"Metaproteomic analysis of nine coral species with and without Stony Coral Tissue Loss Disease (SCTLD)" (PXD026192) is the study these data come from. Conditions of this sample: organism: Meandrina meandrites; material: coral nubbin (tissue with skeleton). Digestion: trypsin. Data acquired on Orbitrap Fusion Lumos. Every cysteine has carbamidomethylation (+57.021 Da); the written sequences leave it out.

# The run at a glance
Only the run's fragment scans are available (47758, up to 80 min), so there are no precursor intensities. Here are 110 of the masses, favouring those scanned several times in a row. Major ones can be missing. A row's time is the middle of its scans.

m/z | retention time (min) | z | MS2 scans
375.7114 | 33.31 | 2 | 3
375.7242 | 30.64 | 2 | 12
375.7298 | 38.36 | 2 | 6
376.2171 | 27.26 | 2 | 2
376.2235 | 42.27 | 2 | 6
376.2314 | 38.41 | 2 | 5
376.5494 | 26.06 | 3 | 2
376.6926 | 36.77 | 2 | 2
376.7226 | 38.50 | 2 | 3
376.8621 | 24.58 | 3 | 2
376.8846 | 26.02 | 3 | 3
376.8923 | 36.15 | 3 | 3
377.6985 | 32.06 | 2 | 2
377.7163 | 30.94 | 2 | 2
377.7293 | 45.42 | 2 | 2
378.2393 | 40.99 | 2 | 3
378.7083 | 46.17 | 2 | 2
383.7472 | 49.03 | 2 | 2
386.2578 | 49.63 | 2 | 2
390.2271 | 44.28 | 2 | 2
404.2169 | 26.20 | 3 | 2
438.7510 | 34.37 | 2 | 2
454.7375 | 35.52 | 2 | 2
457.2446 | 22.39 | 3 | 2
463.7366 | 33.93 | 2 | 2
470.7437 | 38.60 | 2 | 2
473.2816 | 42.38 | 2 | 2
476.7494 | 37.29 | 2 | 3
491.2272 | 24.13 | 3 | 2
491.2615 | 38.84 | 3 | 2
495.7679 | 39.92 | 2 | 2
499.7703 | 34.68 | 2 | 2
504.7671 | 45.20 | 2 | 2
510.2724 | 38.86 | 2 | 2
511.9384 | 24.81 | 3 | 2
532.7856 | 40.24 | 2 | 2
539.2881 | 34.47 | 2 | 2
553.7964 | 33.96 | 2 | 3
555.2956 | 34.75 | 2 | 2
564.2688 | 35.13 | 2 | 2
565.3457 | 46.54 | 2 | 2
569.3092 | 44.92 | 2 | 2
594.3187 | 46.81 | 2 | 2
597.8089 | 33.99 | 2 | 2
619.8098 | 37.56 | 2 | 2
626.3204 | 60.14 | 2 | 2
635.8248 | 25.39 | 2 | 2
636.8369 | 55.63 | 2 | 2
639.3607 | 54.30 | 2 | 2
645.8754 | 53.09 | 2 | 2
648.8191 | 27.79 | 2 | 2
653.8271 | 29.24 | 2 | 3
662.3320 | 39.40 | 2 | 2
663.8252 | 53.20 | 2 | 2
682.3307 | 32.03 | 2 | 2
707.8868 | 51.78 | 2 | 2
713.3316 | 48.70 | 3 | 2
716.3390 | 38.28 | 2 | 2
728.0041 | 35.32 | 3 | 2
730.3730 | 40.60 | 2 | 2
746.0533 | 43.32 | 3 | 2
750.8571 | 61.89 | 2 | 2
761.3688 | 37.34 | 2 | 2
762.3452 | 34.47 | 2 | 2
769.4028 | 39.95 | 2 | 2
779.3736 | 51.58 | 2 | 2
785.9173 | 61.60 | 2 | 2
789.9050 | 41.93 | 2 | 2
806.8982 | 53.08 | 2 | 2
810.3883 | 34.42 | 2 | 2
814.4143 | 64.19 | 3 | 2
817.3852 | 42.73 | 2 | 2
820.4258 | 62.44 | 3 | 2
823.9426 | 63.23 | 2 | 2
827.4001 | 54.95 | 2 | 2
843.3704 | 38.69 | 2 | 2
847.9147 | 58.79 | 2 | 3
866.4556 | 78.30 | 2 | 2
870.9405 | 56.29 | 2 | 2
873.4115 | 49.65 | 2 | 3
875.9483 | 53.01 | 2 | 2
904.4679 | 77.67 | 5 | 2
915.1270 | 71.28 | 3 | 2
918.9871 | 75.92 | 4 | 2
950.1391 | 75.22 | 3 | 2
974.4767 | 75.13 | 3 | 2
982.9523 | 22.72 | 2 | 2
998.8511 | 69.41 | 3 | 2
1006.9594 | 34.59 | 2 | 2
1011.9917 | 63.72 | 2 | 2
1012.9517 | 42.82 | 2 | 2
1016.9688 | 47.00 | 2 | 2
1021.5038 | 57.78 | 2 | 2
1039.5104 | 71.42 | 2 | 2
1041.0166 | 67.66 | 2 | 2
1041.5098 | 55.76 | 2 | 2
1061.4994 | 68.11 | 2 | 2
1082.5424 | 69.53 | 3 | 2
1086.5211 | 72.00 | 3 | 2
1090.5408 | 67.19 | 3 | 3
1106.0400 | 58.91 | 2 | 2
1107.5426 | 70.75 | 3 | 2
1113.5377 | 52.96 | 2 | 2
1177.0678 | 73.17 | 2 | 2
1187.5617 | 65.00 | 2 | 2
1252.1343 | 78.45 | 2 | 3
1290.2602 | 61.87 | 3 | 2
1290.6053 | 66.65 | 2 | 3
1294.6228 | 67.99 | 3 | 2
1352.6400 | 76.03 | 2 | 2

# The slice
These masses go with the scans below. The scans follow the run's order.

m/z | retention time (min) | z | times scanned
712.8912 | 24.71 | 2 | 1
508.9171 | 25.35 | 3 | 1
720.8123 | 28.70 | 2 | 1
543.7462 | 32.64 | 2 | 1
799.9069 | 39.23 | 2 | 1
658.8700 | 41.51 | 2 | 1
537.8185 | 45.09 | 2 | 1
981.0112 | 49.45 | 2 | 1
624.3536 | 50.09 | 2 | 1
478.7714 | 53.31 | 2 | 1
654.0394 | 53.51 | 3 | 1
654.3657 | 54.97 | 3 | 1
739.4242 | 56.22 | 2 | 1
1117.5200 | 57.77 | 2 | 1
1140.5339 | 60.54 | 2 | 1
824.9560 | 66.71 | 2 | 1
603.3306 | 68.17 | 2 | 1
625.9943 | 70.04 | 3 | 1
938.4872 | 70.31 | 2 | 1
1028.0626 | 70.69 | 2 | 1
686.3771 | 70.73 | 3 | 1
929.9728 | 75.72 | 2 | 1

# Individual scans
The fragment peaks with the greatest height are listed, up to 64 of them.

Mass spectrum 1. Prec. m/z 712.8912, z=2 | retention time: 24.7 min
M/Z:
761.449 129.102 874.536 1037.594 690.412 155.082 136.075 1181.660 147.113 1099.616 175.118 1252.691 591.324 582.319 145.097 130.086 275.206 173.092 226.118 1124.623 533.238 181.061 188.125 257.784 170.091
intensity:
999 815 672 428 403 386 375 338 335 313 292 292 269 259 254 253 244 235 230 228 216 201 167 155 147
Possible peptides:
  ATAGSYIASQTVKK | confident, 99%
Interpreted peaks: 129.102 y1-H2O | 130.086 y1-NH3 | 136.075 imm. Y | 145.097 a2 | 147.113 y1 | 155.082 b2-H2O | 173.092 b2 | 226.118 b3-H2O | 275.206 y2 | 533.238 b6-H2O | 582.319 y11-H2O++ | 591.324 y11++ | 690.412 y6 | 761.449 y7 | 874.536 y8 | 1037.594 y9 | 1124.623 y10 | 1181.660 y11 | 1252.691 y12

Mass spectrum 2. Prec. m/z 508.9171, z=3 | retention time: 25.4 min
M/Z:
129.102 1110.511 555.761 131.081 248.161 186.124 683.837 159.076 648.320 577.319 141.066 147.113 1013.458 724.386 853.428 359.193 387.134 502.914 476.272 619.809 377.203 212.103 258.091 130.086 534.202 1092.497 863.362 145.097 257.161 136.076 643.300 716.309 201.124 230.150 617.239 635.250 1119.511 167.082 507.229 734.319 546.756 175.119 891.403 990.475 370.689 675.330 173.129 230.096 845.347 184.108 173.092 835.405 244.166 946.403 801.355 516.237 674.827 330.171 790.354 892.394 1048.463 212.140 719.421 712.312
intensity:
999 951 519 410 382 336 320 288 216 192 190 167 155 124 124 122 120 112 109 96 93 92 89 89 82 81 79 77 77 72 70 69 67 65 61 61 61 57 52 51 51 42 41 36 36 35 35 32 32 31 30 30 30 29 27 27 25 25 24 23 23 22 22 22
Possible peptides:
  GTAGKPCEFTVETK | confident, 99%
Interpreted peaks: 129.102 y1-H2O | 130.086 y1-NH3 | 131.081 a2 | 141.066 b2-H2O | 145.097 int TA-CO | 147.113 y1 | 159.076 b2 | 173.092 int TA | 173.129 int TV-CO | 186.124 int GK | 201.124 int TV | 212.103 b3-H2O | 230.096 int PC-CO | 230.150 y2-H2O | 248.161 y2 | 257.161 int AGK | 258.091 int PC | 359.193 y3-H2O | 377.203 y3 | 387.134 int PCE | 476.272 y4 | 502.914 parent-H2O+++ | 507.229 y8++ | 516.237 b10-H2O++ | 534.202 int PCEF | 546.756 y9-H2O++ | 555.761 y9++ | 577.319 y5 | 619.809 y10++ | 635.250 int PCEFT | 648.320 y11++ | 674.827 y12-H2O++ | 675.330 y12-NH3++ | 683.837 y12++ | 724.386 y6 | 734.319 int PCEFTV | 801.355 b8 | 853.428 y7 | 1013.458 y8 | 1092.497 y9-H2O | 1110.511 y9

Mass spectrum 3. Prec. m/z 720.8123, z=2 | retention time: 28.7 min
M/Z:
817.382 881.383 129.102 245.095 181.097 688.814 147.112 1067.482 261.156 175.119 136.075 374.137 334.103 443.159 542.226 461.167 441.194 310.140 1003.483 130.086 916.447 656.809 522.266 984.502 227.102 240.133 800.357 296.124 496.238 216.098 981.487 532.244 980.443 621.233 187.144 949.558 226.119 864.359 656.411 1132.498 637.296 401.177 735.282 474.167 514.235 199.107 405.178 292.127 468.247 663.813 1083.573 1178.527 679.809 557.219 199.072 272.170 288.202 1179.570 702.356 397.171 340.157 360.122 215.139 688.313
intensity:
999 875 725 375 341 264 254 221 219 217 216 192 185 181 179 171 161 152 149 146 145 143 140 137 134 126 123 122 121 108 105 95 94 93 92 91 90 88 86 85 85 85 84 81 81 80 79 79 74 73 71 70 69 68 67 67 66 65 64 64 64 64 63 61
Possible peptides:
  M(ox)PESVPM(ox)DNFNK | confident, 99%
Interpreted peaks: 129.102 y1-H2O | 130.086 y1-NH3 | 147.112 y1 | 181.097 b2-CH4SO | 245.095 b2 | 261.156 y2 | 310.140 b3-CH4SO | 360.122 int PM(ox)D | 374.137 b3 | 397.171 b4-CH4SO | 441.194 y7++ | 443.159 b4-H2O | 461.167 b4 | 474.167 int PM(ox)DN | 496.238 b5-CH4SO | 522.266 y4 | 542.226 b5-H2O | 621.233 int PM(ox)DNF | 637.296 y5 | 688.814 parent-CH4SO++ | 817.382 y7-CH4SO | 864.359 y7-NH3 | 881.383 y7 | 916.447 y8-CH4SO | 980.443 y8 | 1003.483 y9-CH4SO | 1067.482 y9

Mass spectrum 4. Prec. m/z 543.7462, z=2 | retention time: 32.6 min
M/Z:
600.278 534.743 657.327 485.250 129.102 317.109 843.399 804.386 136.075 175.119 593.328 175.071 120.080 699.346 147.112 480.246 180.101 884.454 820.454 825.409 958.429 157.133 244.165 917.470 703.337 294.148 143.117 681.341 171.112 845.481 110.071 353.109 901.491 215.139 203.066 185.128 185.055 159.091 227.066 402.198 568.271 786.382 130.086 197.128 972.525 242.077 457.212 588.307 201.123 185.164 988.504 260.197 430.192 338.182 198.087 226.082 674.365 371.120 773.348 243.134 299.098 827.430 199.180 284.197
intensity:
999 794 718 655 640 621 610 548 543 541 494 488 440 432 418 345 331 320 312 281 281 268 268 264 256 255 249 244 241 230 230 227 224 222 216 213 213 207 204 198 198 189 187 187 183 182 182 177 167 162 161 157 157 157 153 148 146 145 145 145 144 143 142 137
Possible peptides:
  QDGSVDFYR | confident, 99%
Interpreted peaks: 120.080 imm. F | 136.075 imm. Y | 175.119 y1 | 226.082 b2-H2O | 227.066 b2-NH3 | 338.182 y2 | 371.120 b4-NH3 | 485.250 y3 | 534.743 parent-H2O++ | 600.278 y4 | 681.341 y5-H2O | 699.346 y5 | 786.382 y6 | 843.399 y7 | 958.429 y8

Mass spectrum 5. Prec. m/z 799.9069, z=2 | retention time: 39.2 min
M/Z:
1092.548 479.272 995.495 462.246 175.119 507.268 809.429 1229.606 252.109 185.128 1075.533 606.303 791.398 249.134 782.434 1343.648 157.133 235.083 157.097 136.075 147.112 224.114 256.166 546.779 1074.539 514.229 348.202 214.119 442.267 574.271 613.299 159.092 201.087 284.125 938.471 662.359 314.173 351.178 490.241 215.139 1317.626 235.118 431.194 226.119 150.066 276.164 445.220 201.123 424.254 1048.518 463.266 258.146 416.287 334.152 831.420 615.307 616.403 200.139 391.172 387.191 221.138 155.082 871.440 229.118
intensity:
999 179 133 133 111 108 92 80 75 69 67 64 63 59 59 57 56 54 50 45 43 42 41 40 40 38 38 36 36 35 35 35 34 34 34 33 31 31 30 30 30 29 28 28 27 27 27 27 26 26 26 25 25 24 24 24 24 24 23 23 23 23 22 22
Possible peptides:
  GVVNHPGEFTVWTR | confident, 99%
Interpreted peaks: 155.082 int PG | 157.097 b2 | 159.092 imm. W | 175.119 y1 | 201.123 int TV | 214.119 int VN | 224.114 int NH-CO | 235.118 int HP | 252.109 int NH | 256.166 b3 | 276.164 y2 | 284.125 int PGE | 351.178 int VNH | 431.194 int PGEF | 445.220 y3-NH3 | 462.246 y3 | 479.272 a5 | 490.241 b5-NH3 | 507.268 b5 | 546.779 y9++ | 606.303 y10-H2O++ | 615.307 y10++ | 662.359 y5 | 791.398 parent-NH3++ | 809.429 y6 | 938.471 y7 | 995.495 y8 | 1074.539 y9-H2O | 1092.548 y9 | 1229.606 y10 | 1343.648 y11

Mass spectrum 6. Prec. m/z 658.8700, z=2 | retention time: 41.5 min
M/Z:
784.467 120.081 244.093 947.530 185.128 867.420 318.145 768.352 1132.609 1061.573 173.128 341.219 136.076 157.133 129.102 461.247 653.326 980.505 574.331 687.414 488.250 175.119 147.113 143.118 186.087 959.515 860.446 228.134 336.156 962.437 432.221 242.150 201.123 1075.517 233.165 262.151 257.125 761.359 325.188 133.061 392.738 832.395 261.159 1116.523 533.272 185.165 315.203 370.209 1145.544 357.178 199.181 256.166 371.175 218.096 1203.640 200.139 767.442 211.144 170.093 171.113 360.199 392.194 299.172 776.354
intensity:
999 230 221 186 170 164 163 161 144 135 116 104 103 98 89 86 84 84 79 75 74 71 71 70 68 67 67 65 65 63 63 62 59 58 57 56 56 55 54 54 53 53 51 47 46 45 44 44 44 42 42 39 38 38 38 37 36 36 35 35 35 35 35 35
Possible peptides:
  LAANYPLLTGQR | confident, 99%
Interpreted peaks: 136.076 imm. Y | 157.133 a2 | 175.119 y1 | 185.128 b2 | 186.087 int AN | 211.144 int PL | 256.166 b3 | 257.125 int AAN | 360.199 y3 | 370.209 b4 | 392.738 y7++ | 461.247 y4 | 488.250 int NYPL | 533.272 b5 | 574.331 y5 | 687.414 y6 | 767.442 y7-NH3 | 784.467 y7 | 947.530 y8 | 1061.573 y9 | 1132.609 y10 | 1203.640 y11

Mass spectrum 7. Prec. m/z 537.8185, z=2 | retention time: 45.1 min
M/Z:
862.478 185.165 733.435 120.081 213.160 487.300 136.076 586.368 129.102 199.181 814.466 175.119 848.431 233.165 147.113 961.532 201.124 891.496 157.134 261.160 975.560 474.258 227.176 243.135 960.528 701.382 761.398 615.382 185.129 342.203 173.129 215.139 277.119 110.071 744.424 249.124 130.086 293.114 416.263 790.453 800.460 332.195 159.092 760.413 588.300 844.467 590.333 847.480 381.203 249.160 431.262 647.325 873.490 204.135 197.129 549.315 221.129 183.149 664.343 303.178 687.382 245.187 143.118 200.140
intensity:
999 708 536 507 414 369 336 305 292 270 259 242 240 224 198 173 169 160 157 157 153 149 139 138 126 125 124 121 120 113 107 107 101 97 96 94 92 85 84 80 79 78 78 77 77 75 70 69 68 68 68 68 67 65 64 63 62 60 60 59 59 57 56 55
Possible peptides:
  VLEFVAIQR | confident, 99%
Interpreted peaks: 120.081 imm. F | 157.134 int AI-CO | 175.119 y1 | 185.129 int AI | 185.165 a2 | 213.160 b2 | 215.139 int LE-CO | 243.135 int LE | 249.124 int EF-CO | 277.119 int EF | 303.178 y2 | 342.203 b3 | 416.263 y3 | 487.300 y4 | 586.368 y5 | 733.435 y6 | 844.467 y7-H2O | 862.478 y7 | 975.560 y8

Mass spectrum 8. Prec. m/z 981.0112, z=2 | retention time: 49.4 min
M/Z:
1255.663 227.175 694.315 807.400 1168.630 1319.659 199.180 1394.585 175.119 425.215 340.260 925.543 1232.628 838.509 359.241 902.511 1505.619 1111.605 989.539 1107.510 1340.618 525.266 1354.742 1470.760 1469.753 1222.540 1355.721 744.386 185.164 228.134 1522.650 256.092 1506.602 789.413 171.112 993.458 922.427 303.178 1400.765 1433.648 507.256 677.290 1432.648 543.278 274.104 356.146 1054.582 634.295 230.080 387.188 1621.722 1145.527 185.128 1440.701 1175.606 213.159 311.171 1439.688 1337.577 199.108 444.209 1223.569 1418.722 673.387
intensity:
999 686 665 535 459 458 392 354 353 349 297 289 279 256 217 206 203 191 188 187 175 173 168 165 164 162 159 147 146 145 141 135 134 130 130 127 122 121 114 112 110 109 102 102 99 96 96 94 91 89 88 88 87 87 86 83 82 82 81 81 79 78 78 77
Possible peptides:
  VGLGTDVSGGESPSM(ox)LVAIR | probable, 90%
Interpreted peaks: 175.119 y1 | 359.241 y3 | 525.266 b6-H2O | 543.278 b6 | 838.509 y8-CH4SO | 902.511 y8 | 925.543 y9-CH4SO | 989.539 y9 | 1054.582 y10-CH4SO | 1111.605 y11-CH4SO | 1168.630 y12-CH4SO | 1175.606 y11 | 1232.628 y12 | 1255.663 y13-CH4SO | 1319.659 y13 | 1418.722 y14 | 1469.753 y15-CH4SO | 1470.760 y15-CH4SO isotope

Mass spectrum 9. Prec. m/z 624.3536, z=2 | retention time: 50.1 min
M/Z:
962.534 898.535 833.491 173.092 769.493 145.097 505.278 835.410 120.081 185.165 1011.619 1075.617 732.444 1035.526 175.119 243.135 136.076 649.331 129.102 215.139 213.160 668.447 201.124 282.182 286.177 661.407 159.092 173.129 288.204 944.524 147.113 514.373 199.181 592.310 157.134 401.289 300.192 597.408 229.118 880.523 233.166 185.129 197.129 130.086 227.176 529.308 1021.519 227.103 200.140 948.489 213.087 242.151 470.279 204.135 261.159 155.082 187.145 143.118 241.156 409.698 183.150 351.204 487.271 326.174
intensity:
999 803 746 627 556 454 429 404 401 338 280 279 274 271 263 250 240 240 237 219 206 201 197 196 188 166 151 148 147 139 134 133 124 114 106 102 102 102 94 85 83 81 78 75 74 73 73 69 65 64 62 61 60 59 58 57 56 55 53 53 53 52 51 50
Possible peptides:
  TAIETAM(ox)LLLR | confident, 99%
Interpreted peaks: 145.097 a2 | 155.082 b2-H2O | 173.092 b2 | 175.119 y1 | 286.177 b3 | 288.204 y2 | 401.289 y3 | 514.373 y4 | 529.308 y9-H2O++ | 597.408 y5-CH4SO | 661.407 y5 | 668.447 y6-CH4SO | 732.444 y6 | 769.493 y7-CH4SO | 833.491 y7 | 898.535 y8-CH4SO | 944.524 y8-H2O | 962.534 y8 | 1011.619 y9-CH4SO | 1075.617 y9

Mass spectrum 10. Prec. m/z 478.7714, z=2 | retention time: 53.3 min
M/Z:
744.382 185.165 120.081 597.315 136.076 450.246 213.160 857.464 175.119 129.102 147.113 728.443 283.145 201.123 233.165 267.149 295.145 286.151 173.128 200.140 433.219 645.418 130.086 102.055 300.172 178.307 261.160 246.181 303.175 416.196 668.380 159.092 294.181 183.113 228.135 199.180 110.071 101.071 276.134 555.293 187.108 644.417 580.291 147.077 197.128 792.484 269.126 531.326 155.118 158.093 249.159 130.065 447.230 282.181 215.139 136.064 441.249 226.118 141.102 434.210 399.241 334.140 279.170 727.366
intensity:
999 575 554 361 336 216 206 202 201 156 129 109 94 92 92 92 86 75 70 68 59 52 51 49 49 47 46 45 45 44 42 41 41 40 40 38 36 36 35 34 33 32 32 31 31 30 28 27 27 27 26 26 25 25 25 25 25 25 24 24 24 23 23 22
Possible peptides:
  VLFFFQR | confident, 98%
Interpreted peaks: 101.071 imm. Q | 120.081 imm. F | 158.093 y1-NH3 | 175.119 y1 | 185.165 a2 | 213.160 b2 | 233.165 int LF-CO | 261.160 int LF | 267.149 int FF-CO | 276.134 int FQ | 286.151 y2-NH3 | 295.145 int FF | 303.175 y2 | 433.219 y3-NH3 | 450.246 y3 | 555.293 int LFFF | 580.291 y4-NH3 | 597.315 y4 | 744.382 y5 | 857.464 y6

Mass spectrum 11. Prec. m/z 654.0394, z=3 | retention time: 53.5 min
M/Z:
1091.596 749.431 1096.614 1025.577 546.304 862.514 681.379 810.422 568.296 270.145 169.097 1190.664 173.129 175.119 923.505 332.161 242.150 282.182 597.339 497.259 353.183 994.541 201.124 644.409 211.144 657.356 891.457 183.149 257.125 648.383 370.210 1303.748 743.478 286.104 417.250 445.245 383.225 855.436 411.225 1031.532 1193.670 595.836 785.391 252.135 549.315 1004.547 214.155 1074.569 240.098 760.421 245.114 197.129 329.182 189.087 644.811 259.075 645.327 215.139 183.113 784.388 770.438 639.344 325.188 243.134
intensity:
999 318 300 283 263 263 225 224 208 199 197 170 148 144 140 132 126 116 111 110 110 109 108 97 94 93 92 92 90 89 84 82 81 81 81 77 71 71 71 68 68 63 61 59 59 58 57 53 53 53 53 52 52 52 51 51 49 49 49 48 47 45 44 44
Possible peptides:
  ISSIQQIVPALELANAHR | confident, 99%
Interpreted peaks: 169.097 int PA | 173.129 a2 | 175.119 y1 | 183.113 b2-H2O | 197.129 int VP | 201.124 b2 | 214.155 int IQ-CO | 215.139 int LE-CO | 242.150 int IQ | 243.134 int LE | 257.125 int QQ | 270.145 b3-H2O | 282.182 int PAL | 329.182 int SIQ | 370.210 int IQQ | 383.225 b4-H2O | 411.225 int PALE | 497.259 y4 | 546.304 y10++ | 568.296 y5 | 595.836 y11++ | 639.344 b6-H2O | 657.356 b6 | 681.379 y6 | 770.438 b7 | 810.422 y7 | 923.505 y8 | 994.541 y9 | 1074.569 y10-NH3 | 1091.596 y10 | 1190.664 y11 | 1303.748 y12

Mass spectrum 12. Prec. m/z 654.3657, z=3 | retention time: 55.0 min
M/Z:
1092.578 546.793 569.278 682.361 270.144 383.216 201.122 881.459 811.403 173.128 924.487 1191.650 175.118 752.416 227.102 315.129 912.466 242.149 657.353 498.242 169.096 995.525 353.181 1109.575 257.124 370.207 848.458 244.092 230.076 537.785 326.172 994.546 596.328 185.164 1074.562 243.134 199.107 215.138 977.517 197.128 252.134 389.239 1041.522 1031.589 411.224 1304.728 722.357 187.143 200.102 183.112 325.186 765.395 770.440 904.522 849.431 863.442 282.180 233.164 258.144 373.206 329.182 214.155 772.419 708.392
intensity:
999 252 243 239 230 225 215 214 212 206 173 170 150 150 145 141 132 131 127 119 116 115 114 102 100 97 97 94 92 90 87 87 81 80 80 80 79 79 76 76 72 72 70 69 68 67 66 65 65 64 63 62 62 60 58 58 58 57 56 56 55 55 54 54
Relative to scan 11, the neutral mass is about 0.98 Da heavier. Recurring here: scan 11's b2, b6, b7 and y1. Moved by the same mass: scan 11's y4 to 498.242, y5 to 569.278, y6 to 682.361, y7 to 811.403, y8 to 924.487.
Possible peptides:
  ISSIQQIVPALELAN(deam)AHR | confident, 99%
Interpreted peaks: 169.096 int PA | 173.128 a2 | 175.118 y1 | 183.112 b2-H2O | 197.128 int VP | 201.122 b2 | 214.155 int IQ-CO | 215.138 int LE-CO | 242.149 int IQ | 243.134 int LE | 257.124 int QQ | 270.144 b3-H2O | 282.180 int PAL | 329.182 int SIQ | 370.207 int IQQ | 383.216 y3 | 411.224 int PALE | 498.242 y4 | 537.785 y10-H2O++ | 546.793 y10++ | 569.278 y5 | 596.328 y11++ | 657.353 b6 | 682.361 y6 | 708.392 y13-NH3++ | 770.440 b7 | 772.419 y14-NH3++ | 811.403 y7 | 924.487 y8 | 977.517 y9-H2O | 995.525 y9 | 1074.562 y10-H2O | 1092.578 y10 | 1191.650 y11 | 1304.728 y12

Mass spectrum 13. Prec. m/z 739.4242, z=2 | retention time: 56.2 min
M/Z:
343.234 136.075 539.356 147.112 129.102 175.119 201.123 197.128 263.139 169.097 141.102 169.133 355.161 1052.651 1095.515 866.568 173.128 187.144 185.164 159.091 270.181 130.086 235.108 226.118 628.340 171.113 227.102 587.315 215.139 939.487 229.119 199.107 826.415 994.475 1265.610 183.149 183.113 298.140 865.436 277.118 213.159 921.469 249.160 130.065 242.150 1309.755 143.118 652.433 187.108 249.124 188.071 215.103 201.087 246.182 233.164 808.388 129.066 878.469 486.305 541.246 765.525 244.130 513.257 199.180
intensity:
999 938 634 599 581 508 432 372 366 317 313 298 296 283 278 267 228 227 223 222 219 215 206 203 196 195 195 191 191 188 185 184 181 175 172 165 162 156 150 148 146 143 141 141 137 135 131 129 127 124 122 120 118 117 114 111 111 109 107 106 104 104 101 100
Possible peptides:
  APEQWTLIPVPVK | confident, 99%
Interpreted peaks: 129.102 y1-H2O | 130.086 y1-NH3 | 141.102 a2 | 147.112 y1 | 159.091 imm. W | 169.097 b2 | 246.182 y2 | 298.140 b3 | 343.234 y3 | 355.161 int PEQ | 539.356 y5 | 652.433 y6 | 765.525 y7 | 826.415 b7 | 866.568 y8 | 939.487 b8 | 1052.651 y9 | 1309.755 y11

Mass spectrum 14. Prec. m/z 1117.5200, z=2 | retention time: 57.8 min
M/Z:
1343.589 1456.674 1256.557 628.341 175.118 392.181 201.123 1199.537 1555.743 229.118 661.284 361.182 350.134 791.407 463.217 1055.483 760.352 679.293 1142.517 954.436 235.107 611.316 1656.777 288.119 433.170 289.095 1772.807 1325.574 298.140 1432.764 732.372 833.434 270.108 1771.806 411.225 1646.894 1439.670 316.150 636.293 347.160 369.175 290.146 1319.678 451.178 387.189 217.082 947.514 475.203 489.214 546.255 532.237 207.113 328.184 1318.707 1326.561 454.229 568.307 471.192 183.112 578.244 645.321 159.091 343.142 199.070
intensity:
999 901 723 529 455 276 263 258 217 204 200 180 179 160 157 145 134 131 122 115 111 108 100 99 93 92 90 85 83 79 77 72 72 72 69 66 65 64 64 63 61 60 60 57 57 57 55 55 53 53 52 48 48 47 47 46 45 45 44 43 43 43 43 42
Possible peptides:
  DLYAN(deam)TVLSGGSTM(ox)YPGISDR | probable, 85%
  DLYAN(deam)TVLSGGSTMYP(ox)GISDR | unlikely, 15%
The site of the modification is ambiguous.
Interpreted peaks, taking the likeliest candidate: 175.118 y1 | 199.070 int N(deam)T-H2O | 201.123 a2 | 207.113 int YA-CO | 217.082 int N(deam)T | 229.118 b2 | 235.107 int YA | 270.108 int AN(deam)T-H2O | 288.119 int AN(deam)T | 290.146 y2 | 298.140 int N(deam)TV-H2O | 316.150 int N(deam)TV | 350.134 int YAN(deam) | 387.189 int AN(deam)TV | 392.181 b3 | 463.217 b4 | 578.244 b5 | 661.284 b6-H2O | 679.293 b6 | 760.352 b7-H2O | 954.436 y8 | 1055.483 y9 | 1142.517 y10 | 1199.537 y11 | 1256.557 y12 | 1325.574 y13-H2O | 1326.561 y13-NH3 | 1343.589 y13 | 1456.674 y14 | 1555.743 y15 | 1656.777 y16 | 1771.806 y17 | 1772.807 y17 isotope

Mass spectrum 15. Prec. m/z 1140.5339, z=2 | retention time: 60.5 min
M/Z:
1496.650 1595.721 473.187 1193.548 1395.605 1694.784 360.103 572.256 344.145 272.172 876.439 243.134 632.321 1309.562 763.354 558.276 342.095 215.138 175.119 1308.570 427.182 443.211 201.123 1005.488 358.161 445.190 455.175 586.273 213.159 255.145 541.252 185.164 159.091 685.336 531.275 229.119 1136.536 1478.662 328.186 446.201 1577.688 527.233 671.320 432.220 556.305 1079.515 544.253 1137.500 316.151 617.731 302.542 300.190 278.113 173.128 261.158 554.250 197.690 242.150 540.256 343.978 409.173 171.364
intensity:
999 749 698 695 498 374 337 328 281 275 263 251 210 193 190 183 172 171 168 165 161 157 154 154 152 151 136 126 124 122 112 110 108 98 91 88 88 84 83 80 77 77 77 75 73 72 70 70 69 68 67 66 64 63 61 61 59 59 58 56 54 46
Possible peptides:
  IEDDIVVTSDGMELMTCVPR | confident, 99%
Interpreted peaks: 173.128 int VT-CO | 175.119 y1 | 185.164 int IV-CO | 201.123 int VT | 213.159 int IV | 215.138 a2 | 229.119 int DI | 243.134 b2 | 255.145 y2-NH3 | 272.172 y2 | 300.190 int VVT | 328.186 int DIV | 342.095 int EDD-H2O | 344.145 int DDI | 358.161 b3 | 360.103 int EDD | 443.211 int DDIV | 445.190 a4 | 455.175 b4-H2O | 473.187 b4 | 531.275 y4 | 558.276 a5 | 586.273 b5 | 632.321 y5 | 685.336 b6 | 763.354 y6 | 876.439 y7 | 1005.488 y8 | 1136.536 y9 | 1193.548 y10 | 1308.570 y11 | 1395.605 y12 | 1478.662 y13-H2O | 1496.650 y13 | 1577.688 y14-H2O | 1595.721 y14 | 1694.784 y15

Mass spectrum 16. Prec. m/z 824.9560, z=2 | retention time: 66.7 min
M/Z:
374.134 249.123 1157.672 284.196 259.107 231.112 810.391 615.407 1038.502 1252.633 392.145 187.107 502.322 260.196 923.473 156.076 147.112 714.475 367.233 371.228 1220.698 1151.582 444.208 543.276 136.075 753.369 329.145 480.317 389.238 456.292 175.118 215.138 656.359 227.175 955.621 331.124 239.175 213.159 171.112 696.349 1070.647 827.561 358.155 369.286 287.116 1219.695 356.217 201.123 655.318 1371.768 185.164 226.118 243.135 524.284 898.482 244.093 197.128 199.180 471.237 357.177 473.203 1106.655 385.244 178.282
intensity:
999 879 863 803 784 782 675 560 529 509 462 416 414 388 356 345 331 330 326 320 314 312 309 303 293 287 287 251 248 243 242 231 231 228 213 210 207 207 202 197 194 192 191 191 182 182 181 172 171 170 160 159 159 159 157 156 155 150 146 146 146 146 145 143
Possible peptides:
  LGLLTLDLGGPQLAMH | confident, 99%
Interpreted peaks: 156.076 y1 | 171.112 b2 | 284.196 b3 | 287.116 y2 | 358.155 y3 | 385.244 int GLLT | 471.237 y4 | 480.317 b5-H2O | 696.349 y6 | 753.369 y7 | 810.391 y8 | 923.473 y9 | 1038.502 y10 | 1151.582 y11 | 1252.633 y12

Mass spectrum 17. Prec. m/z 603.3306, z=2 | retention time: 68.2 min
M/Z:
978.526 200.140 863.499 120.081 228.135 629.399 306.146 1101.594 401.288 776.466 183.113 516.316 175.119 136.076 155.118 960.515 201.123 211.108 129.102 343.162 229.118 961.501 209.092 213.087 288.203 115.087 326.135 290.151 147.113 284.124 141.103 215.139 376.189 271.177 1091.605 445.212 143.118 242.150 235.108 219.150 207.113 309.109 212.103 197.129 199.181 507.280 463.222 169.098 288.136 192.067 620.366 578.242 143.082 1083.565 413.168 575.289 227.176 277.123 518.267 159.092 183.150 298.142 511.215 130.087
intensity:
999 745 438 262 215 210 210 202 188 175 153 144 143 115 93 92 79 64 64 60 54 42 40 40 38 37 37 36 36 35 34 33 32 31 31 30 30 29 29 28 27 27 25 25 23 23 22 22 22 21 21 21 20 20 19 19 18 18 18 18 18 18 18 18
Possible peptides:
  NLDSFLDLIR | confident, 99%
Interpreted peaks: 120.081 imm. F | 175.119 y1 | 199.181 int LI-CO | 200.140 a2 | 201.123 int LD-CO | 207.113 int SF-CO | 211.108 b2-NH3 | 227.176 int LI | 228.135 b2 | 229.118 int LD | 235.108 int SF | 271.177 y2-NH3 | 288.203 y2 | 326.135 b3-NH3 | 343.162 b3 | 376.189 int FLD | 401.288 y3 | 413.168 b4-NH3 | 463.222 int LDSF | 516.316 y4 | 629.399 y5 | 776.466 y6 | 863.499 y7 | 960.515 y8-H2O | 961.501 y8-NH3 | 978.526 y8 | 1091.605 y9

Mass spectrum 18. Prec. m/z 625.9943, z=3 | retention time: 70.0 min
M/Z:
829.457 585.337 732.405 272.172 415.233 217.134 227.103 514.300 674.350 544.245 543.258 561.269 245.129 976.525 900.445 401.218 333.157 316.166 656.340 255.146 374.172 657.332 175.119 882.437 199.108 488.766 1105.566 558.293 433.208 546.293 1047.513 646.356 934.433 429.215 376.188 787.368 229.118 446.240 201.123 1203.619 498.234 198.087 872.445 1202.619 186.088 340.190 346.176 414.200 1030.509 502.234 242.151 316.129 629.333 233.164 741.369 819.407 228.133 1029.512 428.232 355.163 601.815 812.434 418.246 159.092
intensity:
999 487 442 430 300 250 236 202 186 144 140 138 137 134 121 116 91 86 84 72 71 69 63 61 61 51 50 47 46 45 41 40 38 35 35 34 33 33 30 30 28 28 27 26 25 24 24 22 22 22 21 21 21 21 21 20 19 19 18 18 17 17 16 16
Possible peptides:
  QGFIDLPEFPFALEPR | confident, 99%
Interpreted peaks: 175.119 y1 | 186.088 b2 | 199.108 int PE-CO | 201.123 int ID-CO | 217.134 int FP-CO | 227.103 int PE | 229.118 int ID | 245.129 int FP | 255.146 y2-NH3 | 272.172 y2 | 316.129 b3-NH3 | 316.166 int PFA | 333.157 b3 | 340.190 int LPE | 374.172 int PEF | 376.188 int FID | 401.218 y3 | 415.233 y7++ | 418.246 a4 | 428.232 b4-H2O | 429.215 b4-NH3 | 433.208 int GFID | 446.240 b4 | 488.766 y8++ | 514.300 y4 | 543.258 b5-H2O | 544.245 b5-NH3 | 558.293 int PFALE | 561.269 b5 | 585.337 y5 | 601.815 y10++ | 646.356 a6 | 656.340 b6-H2O | 657.332 b6-NH3 | 674.350 b6 | 732.405 y6 | 812.434 y7-NH3 | 829.457 y7 | 882.437 b8-H2O | 900.445 b8 | 976.525 y8 | 1029.512 b9-H2O | 1030.509 b9-H2O isotope | 1047.513 b9 | 1105.566 y9 | 1202.619 y10 | 1203.619 y10 isotope

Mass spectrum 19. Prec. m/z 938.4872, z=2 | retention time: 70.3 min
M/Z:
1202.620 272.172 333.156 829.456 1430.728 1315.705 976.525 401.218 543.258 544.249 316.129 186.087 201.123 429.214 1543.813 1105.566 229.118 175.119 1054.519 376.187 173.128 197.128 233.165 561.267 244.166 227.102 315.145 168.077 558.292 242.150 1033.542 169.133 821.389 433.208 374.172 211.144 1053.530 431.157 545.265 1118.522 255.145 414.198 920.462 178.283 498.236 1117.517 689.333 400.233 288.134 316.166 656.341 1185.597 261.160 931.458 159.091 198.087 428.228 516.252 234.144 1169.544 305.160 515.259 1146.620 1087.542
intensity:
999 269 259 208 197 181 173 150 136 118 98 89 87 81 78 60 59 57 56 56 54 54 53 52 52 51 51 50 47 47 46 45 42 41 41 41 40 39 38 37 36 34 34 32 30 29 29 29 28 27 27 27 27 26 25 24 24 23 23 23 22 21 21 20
The same neutral mass as scan 18, at another charge and at about the same time. The peaks in common include that scan's b5, y1, y2, y3, y7, y8, y9 and y10.
Possible peptides:
  QGFIDLPEFPFALEPR | confident, 99%
Interpreted peaks: 168.077 b2-H2O | 175.119 y1 | 186.087 b2 | 201.123 int ID-CO | 211.144 int LP | 227.102 int PE | 229.118 int ID | 233.165 int FI-CO | 255.145 y2-NH3 | 261.160 int FI | 272.172 y2 | 305.160 a3 | 315.145 b3-H2O | 316.129 b3-NH3 | 316.166 int PFA | 333.156 b3 | 374.172 int PEF | 376.187 int FID | 401.218 y3 | 428.228 b4-H2O | 429.214 b4-NH3 | 433.208 int GFID | 543.258 b5-H2O | 558.292 int PFALE | 561.267 b5 | 656.341 b6-H2O | 689.333 int PEFPFA | 829.456 y7 | 976.525 y8 | 1105.566 y9 | 1185.597 y10-NH3 | 1202.620 y10 | 1315.705 y11 | 1430.728 y12 | 1543.813 y13

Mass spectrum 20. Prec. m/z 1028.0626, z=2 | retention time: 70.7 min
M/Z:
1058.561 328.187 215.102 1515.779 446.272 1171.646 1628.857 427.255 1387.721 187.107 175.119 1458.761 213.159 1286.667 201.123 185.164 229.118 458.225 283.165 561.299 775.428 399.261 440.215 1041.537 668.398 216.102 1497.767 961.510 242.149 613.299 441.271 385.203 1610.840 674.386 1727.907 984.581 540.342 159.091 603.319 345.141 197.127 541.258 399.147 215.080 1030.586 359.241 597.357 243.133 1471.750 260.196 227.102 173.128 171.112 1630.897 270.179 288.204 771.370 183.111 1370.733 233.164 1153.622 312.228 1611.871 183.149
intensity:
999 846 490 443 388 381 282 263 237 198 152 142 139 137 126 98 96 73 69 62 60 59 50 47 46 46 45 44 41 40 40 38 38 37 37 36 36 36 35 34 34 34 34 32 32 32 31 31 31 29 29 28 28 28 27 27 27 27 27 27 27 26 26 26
Possible peptides:
  DVLVLGATN(deam)IPWTLDSAIR | confident, 99%
Interpreted peaks: 159.091 imm. W | 171.112 int LG | 175.119 y1 | 185.164 int VL-CO | 187.107 a2 | 201.123 int N(deam)I-CO | 213.159 int VL | 215.102 b2 | 229.118 int N(deam)I | 242.149 int LGA | 270.179 int VLG | 288.204 y2 | 312.228 int VLV | 328.187 b3 | 345.141 int GATN(deam) | 359.241 y3 | 399.261 a4 | 427.255 b4 | 446.272 y4 | 540.342 b5 | 561.299 y5 | 597.357 b6 | 613.299 int PWTLD | 668.398 b7 | 674.386 y6 | 775.428 y7 | 961.510 y8 | 1041.537 y9-NH3 | 1058.561 y9 | 1171.646 y10 | 1286.667 y11 | 1387.721 y12 | 1458.761 y13 | 1497.767 y14-H2O | 1515.779 y14 | 1610.840 y15-H2O | 1628.857 y15

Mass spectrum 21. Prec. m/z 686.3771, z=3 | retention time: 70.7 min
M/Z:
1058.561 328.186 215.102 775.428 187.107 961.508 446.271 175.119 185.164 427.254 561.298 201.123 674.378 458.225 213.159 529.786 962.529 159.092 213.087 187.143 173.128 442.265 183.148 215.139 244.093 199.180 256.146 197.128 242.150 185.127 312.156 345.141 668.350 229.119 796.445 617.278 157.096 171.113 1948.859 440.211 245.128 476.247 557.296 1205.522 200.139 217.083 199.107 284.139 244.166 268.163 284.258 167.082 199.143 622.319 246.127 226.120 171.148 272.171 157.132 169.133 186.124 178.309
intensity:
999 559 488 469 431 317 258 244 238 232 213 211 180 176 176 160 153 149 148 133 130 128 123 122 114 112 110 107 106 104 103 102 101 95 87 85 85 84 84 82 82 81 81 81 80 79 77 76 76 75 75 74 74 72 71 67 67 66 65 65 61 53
Possible peptides:
  DVLVLGATN(deam)IPWTLDSAIR with an M+2 precursor | probable, 85%
  another sequence or form | unlikely, 15%
Interpreted peaks: 157.132 int AI-CO | 159.092 imm. W | 171.113 int LG | 175.119 y1 | 185.127 int AI | 185.164 int VL-CO | 187.107 a2 | 187.143 int TL-CO | 197.128 int TL-H2O | 201.123 int N(deam)I-CO | 213.159 int VL | 215.102 b2 | 215.139 int TL | 217.083 int TN(deam) | 229.119 int N(deam)I | 242.150 int LGA | 256.146 int PW-CO | 284.139 int PW | 328.186 b3 | 345.141 int GATN(deam) | 427.254 b4 | 446.271 y4 | 529.786 y9++ | 561.298 y5 | 674.378 y6 | 775.428 y7 | 961.508 y8 | 1058.561 y9

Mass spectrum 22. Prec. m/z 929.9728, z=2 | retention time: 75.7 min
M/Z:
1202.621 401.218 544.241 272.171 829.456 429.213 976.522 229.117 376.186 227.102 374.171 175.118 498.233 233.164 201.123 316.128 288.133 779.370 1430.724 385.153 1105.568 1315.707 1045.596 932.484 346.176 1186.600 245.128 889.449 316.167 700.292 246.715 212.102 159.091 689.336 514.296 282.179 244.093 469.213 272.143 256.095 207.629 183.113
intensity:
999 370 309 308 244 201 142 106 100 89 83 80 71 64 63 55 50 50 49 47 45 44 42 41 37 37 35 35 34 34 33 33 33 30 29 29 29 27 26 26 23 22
Against scan 19, this peptide measures about 17.03 Da lighter. Shared peaks include scan 19's y2, y3, y7, y8, y9, y10, y11 and y12. Shifted by that mass: that scan's b3 to 316.128, b5 to 544.241.
Possible peptides:
  (pyro)-QGFIDLPEFPFALEPR | confident, 99%
Interpreted peaks: 175.118 y1 | 201.123 int ID-CO | 227.102 int PE | 229.117 int ID | 245.128 int FP | 272.171 y2 | 288.133 a3 | 316.128 b3 | 316.167 int PFA | 374.171 int PEF | 376.186 int FID | 401.218 y3 | 429.213 b4 | 514.296 y4 | 544.241 b5 | 829.456 y7 | 976.522 y8 | 1105.568 y9 | 1202.621 y10 | 1315.707 y11 | 1430.724 y12

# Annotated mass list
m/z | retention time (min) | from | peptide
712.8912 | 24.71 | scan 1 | ATAGSYIASQTVKK
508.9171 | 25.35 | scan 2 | GTAGKPCEFTVETK
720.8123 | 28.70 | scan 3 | M(ox)PESVPM(ox)DNFNK
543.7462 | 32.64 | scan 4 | QDGSVDFYR
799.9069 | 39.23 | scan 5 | GVVNHPGEFTVWTR
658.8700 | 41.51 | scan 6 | LAANYPLLTGQR
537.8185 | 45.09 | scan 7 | VLEFVAIQR
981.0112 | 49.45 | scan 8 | VGLGTDVSGGESPSM(ox)LVAIR
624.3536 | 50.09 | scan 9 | TAIETAM(ox)LLLR
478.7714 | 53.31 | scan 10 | VLFFFQR
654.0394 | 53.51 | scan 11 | ISSIQQIVPALELANAHR
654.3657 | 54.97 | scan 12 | ISSIQQIVPALELAN(deam)AHR
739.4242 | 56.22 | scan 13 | APEQWTLIPVPVK
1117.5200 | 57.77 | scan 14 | DLYAN(deam)TVLSGGSTM(ox)YPGISDR (site uncertain)
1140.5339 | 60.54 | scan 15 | IEDDIVVTSDGMELMTCVPR
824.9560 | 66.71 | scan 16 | LGLLTLDLGGPQLAMH
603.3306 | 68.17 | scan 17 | NLDSFLDLIR
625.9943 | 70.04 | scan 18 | QGFIDLPEFPFALEPR
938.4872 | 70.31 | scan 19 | QGFIDLPEFPFALEPR
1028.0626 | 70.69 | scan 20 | DVLVLGATN(deam)IPWTLDSAIR
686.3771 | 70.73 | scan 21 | DVLVLGATN(deam)IPWTLDSAIR with an M+2 precursor
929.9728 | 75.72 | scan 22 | (pyro)-QGFIDLPEFPFALEPR